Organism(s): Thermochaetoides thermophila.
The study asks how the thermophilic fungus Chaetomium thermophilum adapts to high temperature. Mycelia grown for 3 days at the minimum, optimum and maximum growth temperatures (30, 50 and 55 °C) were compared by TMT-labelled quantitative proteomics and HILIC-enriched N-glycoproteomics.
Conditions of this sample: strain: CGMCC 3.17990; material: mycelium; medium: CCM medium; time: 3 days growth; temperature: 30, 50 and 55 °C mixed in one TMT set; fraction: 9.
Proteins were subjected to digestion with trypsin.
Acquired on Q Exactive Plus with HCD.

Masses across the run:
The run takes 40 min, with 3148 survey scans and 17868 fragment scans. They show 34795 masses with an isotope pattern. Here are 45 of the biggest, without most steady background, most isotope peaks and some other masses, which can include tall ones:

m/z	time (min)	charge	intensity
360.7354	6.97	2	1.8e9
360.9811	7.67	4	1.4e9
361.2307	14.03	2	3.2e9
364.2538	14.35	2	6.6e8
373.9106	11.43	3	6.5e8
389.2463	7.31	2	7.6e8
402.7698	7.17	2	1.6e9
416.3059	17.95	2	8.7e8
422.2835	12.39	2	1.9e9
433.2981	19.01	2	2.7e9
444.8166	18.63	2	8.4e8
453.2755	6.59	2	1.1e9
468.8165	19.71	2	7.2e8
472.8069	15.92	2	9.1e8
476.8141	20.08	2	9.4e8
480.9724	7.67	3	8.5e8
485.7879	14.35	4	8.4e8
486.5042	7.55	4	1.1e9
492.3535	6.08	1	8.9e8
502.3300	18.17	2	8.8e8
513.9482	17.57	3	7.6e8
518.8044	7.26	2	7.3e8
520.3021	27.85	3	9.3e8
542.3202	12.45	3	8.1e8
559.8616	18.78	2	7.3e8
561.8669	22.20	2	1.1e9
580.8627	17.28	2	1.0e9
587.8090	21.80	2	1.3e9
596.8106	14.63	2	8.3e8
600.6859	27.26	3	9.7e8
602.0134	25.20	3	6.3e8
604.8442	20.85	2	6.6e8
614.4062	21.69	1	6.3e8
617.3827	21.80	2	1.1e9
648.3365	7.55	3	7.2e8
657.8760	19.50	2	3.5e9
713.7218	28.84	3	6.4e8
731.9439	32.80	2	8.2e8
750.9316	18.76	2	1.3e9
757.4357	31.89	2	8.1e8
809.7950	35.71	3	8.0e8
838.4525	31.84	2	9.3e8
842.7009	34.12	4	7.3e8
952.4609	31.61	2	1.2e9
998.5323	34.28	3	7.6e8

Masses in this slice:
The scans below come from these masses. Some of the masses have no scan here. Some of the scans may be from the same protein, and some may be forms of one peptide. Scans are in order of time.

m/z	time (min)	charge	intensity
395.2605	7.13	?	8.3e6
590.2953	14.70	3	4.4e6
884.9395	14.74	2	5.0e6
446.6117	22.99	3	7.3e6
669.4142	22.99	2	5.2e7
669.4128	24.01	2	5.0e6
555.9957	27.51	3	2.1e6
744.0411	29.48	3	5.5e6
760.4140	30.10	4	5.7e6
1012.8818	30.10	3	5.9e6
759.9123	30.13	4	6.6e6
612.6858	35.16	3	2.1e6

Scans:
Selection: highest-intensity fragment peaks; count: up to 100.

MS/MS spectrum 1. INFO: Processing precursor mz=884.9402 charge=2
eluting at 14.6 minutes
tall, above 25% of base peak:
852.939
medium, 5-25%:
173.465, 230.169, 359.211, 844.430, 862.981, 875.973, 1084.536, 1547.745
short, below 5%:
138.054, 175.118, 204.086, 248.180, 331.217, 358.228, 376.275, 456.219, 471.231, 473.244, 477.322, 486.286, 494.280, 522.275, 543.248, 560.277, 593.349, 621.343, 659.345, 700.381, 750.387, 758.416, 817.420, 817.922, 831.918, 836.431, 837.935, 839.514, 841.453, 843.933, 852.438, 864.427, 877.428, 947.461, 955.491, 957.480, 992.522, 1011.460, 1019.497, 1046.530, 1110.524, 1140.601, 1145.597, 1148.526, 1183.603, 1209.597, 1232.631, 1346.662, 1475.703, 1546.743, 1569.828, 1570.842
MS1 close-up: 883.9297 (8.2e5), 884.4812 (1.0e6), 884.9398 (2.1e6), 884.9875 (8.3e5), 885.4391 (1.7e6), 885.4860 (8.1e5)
Possible identities:
  (tmt)-EYVENM(ox)VVSPSNR, probability 99%
Fragment ions:
y1 175.118
whole tag 230.169
a1 331.217
b1 359.211
y4-NH3 456.219
y4 473.244
a2 494.280
b2 522.275
y5-NH3 543.248
y5 560.277
a3 593.349
b3 621.343
y6 659.345
b4 750.387
y7 758.416
a5 836.431
y8-CH4SO 841.453
prec-CH4SO++ 852.939
b5 864.427
b6-CH4SO 947.461
y9-CH4SO 955.491
b6 1011.460
y9 1019.497
b7-CH4SO 1046.530
y10-CH4SO 1084.536
b7 1110.524
b8-CH4SO 1145.597
y10 1148.526
y11-CH4SO 1183.603
b8 1209.597
b9-CH4SO 1232.631
y12-CH4SO 1346.662

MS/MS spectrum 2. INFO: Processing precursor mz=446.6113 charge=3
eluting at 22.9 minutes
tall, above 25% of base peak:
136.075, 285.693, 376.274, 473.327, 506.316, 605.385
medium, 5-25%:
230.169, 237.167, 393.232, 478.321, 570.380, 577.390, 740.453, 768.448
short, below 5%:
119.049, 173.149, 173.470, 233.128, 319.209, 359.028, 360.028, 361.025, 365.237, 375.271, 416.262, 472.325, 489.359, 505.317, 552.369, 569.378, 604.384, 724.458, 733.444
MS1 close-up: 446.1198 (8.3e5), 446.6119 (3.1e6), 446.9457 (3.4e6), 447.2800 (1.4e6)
Possible identities:
  (tmt)-YLVYPPK(tmt), probability 99%
Fragment ions:
imm(Y) 136.075
whole tag 230.169
y2++ 237.167
y3++ 285.693
a1 365.237
y1 376.274
b1 393.232
y2 473.327
a2 478.321
b2 506.316
y3-H2O 552.369
y3 570.380
a3 577.390
b3 605.385
y4 733.444
a4 740.453
b4 768.448

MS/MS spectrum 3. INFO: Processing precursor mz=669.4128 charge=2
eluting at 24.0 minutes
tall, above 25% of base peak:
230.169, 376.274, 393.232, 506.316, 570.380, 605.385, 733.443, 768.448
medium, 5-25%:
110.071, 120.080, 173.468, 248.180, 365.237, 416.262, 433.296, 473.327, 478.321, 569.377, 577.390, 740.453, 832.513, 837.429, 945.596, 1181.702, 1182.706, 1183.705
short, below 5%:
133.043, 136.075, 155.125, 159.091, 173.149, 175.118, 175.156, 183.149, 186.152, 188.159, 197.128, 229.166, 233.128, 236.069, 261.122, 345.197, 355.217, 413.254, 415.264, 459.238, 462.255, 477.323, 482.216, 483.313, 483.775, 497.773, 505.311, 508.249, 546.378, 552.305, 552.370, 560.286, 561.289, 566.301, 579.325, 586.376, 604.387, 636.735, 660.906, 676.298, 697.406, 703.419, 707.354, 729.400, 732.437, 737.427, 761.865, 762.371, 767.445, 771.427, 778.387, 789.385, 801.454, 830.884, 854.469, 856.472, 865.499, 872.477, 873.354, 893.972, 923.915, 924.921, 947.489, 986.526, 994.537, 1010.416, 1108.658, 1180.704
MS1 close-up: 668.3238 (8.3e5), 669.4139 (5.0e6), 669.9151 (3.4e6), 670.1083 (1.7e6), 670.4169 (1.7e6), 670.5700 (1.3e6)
The same neutral mass as scan 2, in a different charge state. Shared peaks include that scan's b1, b2, b3, b4, y1, y2, y3 and y4.
Possible identities:
  (tmt)-YLVYPPK(tmt), probability 99%
Fragment ions:
imm(Y) 136.075
whole tag 230.169
internal-YP-CO 233.128
internal-YP 261.122
a1 365.237
y1 376.274
b1 393.232
y2 473.327
a2 478.321
b2 506.316
y3-H2O 552.370
y3 570.380
a3 577.390
b3 605.385
prec-NH3++ 660.906
y4 733.443
a4 740.453
b4 768.448
y5 832.513
b5 865.499
y6 945.596

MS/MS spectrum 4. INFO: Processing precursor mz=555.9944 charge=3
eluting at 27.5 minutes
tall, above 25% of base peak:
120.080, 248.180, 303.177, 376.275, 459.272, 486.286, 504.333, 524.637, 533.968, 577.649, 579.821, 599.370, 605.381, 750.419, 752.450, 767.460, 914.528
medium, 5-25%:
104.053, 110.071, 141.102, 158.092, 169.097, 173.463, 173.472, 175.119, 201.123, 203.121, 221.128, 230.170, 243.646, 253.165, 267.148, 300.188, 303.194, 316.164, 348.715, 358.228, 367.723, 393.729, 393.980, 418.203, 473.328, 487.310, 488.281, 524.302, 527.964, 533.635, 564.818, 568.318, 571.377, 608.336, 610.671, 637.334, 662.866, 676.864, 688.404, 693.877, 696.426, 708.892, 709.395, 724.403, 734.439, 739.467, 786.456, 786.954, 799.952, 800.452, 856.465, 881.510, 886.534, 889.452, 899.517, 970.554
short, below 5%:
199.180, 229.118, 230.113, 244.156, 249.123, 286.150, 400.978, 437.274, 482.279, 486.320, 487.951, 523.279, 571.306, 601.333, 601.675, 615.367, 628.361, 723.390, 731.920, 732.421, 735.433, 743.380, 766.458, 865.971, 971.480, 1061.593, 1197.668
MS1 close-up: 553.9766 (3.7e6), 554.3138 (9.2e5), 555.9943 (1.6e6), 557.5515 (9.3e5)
Possible identities:
  (tmt)-QQLPAFFTQK(tmt), probability 99%
Fragment ions:
imm(F) 120.080
whole tag 230.170
y2-NH3++ 244.156
y3++ 303.194
internal-PAF 316.164
b1 358.228
y4-H2O++ 367.723
y1 376.275
b2 486.286
y2-H2O 486.320
y2-NH3 487.310
y2 504.333
a3 571.377
b3 599.370
y3 605.381
b4 696.426
y4-H2O 734.439
a5 739.467
y4 752.450
b5 767.460
y5-H2O 881.510
a6 886.534
y5 899.517
b6 914.528
y6 970.554
b7 1061.593

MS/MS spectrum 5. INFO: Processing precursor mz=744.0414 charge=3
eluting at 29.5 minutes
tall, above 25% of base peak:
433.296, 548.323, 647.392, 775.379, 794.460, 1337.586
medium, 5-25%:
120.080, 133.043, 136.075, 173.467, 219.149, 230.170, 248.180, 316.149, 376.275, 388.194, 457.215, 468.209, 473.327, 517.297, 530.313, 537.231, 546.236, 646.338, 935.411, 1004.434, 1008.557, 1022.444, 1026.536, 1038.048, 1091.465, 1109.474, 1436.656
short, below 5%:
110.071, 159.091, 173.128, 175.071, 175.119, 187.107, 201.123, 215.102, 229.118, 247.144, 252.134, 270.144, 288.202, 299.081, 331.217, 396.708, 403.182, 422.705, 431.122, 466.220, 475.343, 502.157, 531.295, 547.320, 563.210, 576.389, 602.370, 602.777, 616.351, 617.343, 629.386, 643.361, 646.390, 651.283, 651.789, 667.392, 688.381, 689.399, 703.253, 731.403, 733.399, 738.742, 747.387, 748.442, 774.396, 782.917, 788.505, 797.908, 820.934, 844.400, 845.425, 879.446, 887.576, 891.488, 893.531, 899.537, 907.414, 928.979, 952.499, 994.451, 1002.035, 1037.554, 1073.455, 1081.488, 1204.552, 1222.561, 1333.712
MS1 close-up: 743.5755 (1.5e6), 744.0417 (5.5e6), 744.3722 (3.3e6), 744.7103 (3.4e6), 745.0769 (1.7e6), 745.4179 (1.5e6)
Possible identities:
  (tmt)-TWEEC(cam)SSIDVFVN(deam)GK(tmt), probability 99%
Fragment ions:
imm(F) 120.080
imm(C(cam)) 133.043
imm(W) 159.091
internal-SI-CO 173.128
internal-SS 175.071
internal-DV-CO 187.107
internal-SI 201.123
internal-DV 215.102
internal-VF-CO 219.149
internal-ID 229.118
whole tag 230.170
internal-VF 247.144
internal-SID 316.149
b1 331.217
y1 376.275
internal-SSID 403.182
y2 433.296
b2 517.297
y3-H2O 530.313
y3-NH3 531.295
y3 548.323
b3 646.338
y4 647.392
a4 747.387
b4 775.379
y5 794.460
y6 893.531
a5 907.414
b5 935.411
a6 994.451
b6-H2O 1004.434
y7 1008.557
b6 1022.444
a7 1081.488
b7-H2O 1091.465
b7 1109.474
b8-H2O 1204.552
b8 1222.561
b9 1337.586
b10 1436.656

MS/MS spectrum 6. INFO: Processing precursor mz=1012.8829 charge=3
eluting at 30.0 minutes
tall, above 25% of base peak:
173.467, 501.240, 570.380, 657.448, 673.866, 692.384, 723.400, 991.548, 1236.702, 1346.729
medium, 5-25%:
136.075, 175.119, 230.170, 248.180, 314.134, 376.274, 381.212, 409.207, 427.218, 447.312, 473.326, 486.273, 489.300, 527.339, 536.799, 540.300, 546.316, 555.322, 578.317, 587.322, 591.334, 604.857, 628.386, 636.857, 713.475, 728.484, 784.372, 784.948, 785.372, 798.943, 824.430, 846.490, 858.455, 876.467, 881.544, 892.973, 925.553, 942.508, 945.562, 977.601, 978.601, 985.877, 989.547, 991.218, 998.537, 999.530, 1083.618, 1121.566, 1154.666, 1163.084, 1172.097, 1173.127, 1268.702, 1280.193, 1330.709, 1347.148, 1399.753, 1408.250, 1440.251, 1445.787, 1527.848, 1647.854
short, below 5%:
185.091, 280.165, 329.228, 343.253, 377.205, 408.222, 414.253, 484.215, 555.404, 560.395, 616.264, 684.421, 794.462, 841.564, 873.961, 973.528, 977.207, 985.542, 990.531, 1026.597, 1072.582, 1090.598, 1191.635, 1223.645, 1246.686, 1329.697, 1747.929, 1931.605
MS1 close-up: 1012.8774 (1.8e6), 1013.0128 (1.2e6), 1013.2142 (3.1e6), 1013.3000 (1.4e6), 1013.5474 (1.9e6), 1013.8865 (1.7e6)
Possible identities:
  (tmt)-M(ox)TITPSLTTVVSDVPYLK(tmt)DPNDR, probability 99%
Fragment ions:
imm(Y) 136.075
y1 175.119
whole tag 230.170
b1 377.205
b2-CH4SO 414.253
y4-NH3 484.215
y4 501.240
b3-CH4SO 527.339
b3 591.334
y5 616.264
b4-CH4SO 628.386
y9++ 673.866
b4 692.384
y10++ 723.400
y12++ 824.430
internal-PYLK(tmt)D 846.490
b6-H2O 858.455
y13++ 873.961
b6 876.467
b7-CH4SO 925.553
y6 973.528
b7 989.547
prec-CH4SO+++ 991.548
b8-CH4SO 1026.597
b8-H2O 1072.582
b8 1090.598
y19++ 1173.127
b9 1191.635
y20++ 1223.645
b19++ 1268.702
y21++ 1280.193
y9-NH3 1329.697
y22++ 1330.709
y9 1346.729
y10 1445.787
b13-CH4SO 1527.848
y12 1647.854

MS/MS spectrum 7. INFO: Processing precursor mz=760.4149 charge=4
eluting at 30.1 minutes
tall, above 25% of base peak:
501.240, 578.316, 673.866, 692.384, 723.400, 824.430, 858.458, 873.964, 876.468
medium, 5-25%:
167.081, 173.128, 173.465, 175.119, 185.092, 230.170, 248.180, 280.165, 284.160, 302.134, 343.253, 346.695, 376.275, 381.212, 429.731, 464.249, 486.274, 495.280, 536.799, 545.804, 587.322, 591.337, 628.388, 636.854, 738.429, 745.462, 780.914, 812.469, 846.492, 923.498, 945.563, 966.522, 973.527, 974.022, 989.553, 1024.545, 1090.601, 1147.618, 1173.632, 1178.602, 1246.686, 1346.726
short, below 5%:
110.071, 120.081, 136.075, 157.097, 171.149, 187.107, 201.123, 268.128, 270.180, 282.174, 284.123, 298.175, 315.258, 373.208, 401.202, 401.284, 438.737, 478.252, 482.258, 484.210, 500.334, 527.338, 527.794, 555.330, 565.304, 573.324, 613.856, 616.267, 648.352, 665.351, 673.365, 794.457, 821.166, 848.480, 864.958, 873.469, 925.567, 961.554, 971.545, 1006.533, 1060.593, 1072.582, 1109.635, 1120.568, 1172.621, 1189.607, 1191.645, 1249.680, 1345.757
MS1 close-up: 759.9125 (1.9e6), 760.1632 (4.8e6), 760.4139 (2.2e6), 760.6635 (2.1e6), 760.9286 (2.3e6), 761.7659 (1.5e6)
Possible identities:
  (tmt)-M(ox)TITPSLTTVVSDVPYLK(tmt)DPNDR via the M+2 peak, probability 99%
Fragment ions:
imm(Y) 136.075
internal-PS-CO 157.097
internal-PS-H2O 167.081
internal-SL-CO 173.128
y1 175.119
internal-PS 185.092
internal-VS 187.107
internal-SL 201.123
whole tag 230.170
internal-PSL-H2O 280.165
internal-VSD-H2O 284.123
internal-PSL 298.175
internal-VSD 302.134
internal-VVSD 401.202
b2 478.252
y4-NH3 484.210
y4 501.240
b3-CH4SO 527.338
b3-H2O 573.324
b3 591.337
y5 616.267
b4-CH4SO 628.388
y9-NH3++ 665.351
y9++ 673.866
b4 692.384
y10++ 723.400
y11++ 780.914
b6-CH4SO 812.469
y12++ 824.430
internal-PYLK(tmt)D 846.492
a6 848.480
b6-H2O 858.458
y13-H2O++ 864.958
y13++ 873.964
b6 876.468
y14++ 923.498
a7 961.554
b7-H2O 971.545
y6 973.527
y15++ 974.022
b7 989.553
y16++ 1024.545
b8-H2O 1072.582
b8 1090.601
b9-H2O 1173.632
b9 1191.645
y8 1249.680
y9 1346.726

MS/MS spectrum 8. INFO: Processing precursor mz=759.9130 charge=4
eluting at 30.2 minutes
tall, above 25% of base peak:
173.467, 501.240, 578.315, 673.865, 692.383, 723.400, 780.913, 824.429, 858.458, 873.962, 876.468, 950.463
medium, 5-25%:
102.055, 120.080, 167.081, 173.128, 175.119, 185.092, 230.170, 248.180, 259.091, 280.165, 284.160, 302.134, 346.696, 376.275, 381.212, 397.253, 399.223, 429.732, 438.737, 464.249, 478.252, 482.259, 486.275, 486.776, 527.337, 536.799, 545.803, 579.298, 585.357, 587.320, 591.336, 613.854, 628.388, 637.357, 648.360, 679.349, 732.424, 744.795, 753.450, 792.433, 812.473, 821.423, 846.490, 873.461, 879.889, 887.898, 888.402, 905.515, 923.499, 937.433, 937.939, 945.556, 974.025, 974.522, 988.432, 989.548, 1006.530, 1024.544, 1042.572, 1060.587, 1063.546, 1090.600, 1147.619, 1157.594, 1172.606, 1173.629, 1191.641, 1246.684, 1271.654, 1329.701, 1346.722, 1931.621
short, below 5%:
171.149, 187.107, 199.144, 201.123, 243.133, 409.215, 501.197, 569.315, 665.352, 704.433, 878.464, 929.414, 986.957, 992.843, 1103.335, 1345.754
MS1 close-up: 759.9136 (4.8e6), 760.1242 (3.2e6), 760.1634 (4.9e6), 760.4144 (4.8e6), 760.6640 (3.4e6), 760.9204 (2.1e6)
The same neutral mass as scan 6, in a different charge state and at about the same time. The peaks in common include that scan's b9, y1, y4, y9, y9++, y10++, y12++ and y13++.
Possible identities:
  (tmt)-M(ox)TITPSLTTVVSDVPYLK(tmt)DPNDR, probability 99%
Fragment ions:
internal-PS-H2O 167.081
internal-VV-CO 171.149
internal-SL-CO 173.128
y1 175.119
internal-PS 185.092
internal-VS 187.107
internal-VV 199.144
internal-SL 201.123
whole tag 230.170
internal-VSD 302.134
internal-ITPS 399.223
b2 478.252
y4 501.240
b3-CH4SO 527.337
b3 591.336
b4-CH4SO 628.388
y9-NH3++ 665.352
y9++ 673.865
b4 692.383
y10++ 723.400
y11++ 780.913
b6-CH4SO 812.473
y12++ 824.429
internal-PYLK(tmt)D 846.490
b6-H2O 858.458
y13++ 873.962
b6 876.468
y14++ 923.499
y15++ 974.025
y15++ iso1 974.522
b7 989.548
y16++ 1024.544
b8 1090.600
b9-H2O 1173.629
b9 1191.641
y9-NH3 1329.701
y9 1346.722

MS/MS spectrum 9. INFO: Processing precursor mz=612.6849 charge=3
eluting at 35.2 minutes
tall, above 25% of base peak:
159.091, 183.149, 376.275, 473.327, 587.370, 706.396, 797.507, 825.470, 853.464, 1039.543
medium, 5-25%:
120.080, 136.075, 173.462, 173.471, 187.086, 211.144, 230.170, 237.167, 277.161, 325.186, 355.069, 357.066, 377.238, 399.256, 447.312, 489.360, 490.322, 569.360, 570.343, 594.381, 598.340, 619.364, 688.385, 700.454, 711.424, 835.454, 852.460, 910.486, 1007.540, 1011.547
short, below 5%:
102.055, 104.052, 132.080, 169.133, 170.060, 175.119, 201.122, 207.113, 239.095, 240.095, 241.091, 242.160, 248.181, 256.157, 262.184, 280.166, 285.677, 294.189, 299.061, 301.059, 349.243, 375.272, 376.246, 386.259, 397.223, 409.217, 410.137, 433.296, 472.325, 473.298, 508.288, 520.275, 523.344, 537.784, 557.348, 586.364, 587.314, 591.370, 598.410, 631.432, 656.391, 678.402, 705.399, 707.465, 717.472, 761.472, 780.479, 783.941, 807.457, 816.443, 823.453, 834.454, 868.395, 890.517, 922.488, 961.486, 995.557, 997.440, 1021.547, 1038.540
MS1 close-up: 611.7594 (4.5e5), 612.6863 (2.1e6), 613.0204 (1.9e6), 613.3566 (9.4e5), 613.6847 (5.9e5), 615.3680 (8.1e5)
Possible identities:
  (tmt)-FLESFWPINPK(tmt), probability 99%
Fragment ions:
imm(E) 102.055
imm(F) 120.080
imm(W) 159.091
internal-PI-CO 183.149
internal-PI 211.144
whole tag 230.170
y2++ 237.167
y3-NH3++ 285.677
y3++ 294.189
internal-PIN 325.186
a1 349.243
y1 376.275
b1 377.238
internal-WPI 397.223
y5++ 399.256
y2 473.327
b2 490.322
y3-H2O 569.360
y3-NH3 570.343
y3 587.370
a3 591.370
b3 619.364
a4 678.402
b4-H2O 688.385
y4 700.454
b4 706.396
y5-NH3 780.479
y5 797.507
a5 825.470
b5-H2O 835.454
b5 853.464
a6 1011.547
b6 1039.543

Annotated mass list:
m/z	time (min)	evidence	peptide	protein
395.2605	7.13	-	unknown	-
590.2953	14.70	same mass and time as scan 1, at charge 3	(tmt)-EYVENM(ox)VVSPSNR	Cellobiose dehydrogenase-like protein (G0S434)
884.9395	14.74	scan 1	(tmt)-EYVENM(ox)VVSPSNR	Cellobiose dehydrogenase-like protein (G0S434)
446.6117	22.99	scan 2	(tmt)-YLVYPPK(tmt)	Carboxypeptidase (G0SFE3)
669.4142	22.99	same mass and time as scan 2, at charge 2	(tmt)-YLVYPPK(tmt)	Carboxypeptidase (G0SFE3)
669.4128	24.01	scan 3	(tmt)-YLVYPPK(tmt)	Carboxypeptidase (G0SFE3)
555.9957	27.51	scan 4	(tmt)-QQLPAFFTQK(tmt)	Uncharacterized protein (G0S5S5)
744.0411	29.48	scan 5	(tmt)-TWEEC(cam)SSIDVFVN(deam)GK(tmt)	Carboxypeptidase (G0SFE3)
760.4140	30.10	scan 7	(tmt)-M(ox)TITPSLTTVVSDVPYLK(tmt)DPNDR via the M+2 peak	Cellobiose dehydrogenase-like protein (G0S434)
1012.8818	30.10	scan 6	(tmt)-M(ox)TITPSLTTVVSDVPYLK(tmt)DPNDR	Cellobiose dehydrogenase-like protein (G0S434)
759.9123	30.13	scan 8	(tmt)-M(ox)TITPSLTTVVSDVPYLK(tmt)DPNDR	Cellobiose dehydrogenase-like protein (G0S434)
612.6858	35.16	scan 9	(tmt)-FLESFWPINPK(tmt)	Uncharacterized protein (G0S5S5)

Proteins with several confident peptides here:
- Scans 1, 6, 7 and 8: 2 peptides of Cellobiose dehydrogenase-like protein (CTHT_0022390, G0S434, Chaetomium thermophilum). These scans cover residues 653-675 and 708-720 of its 832 residues.
- Scans 2, 3 and 5: 2 peptides of Carboxypeptidase (CTHT_0061740, G0SFE3, Chaetomium thermophilum). These scans cover residues 297-303 and 390-404 of its 578 residues.
- Scans 4 and 9: 2 peptides of Uncharacterized protein (CTHT_0033450, G0S5S5, Chaetomium thermophilum). These scans cover residues 393-413 of its 555 residues.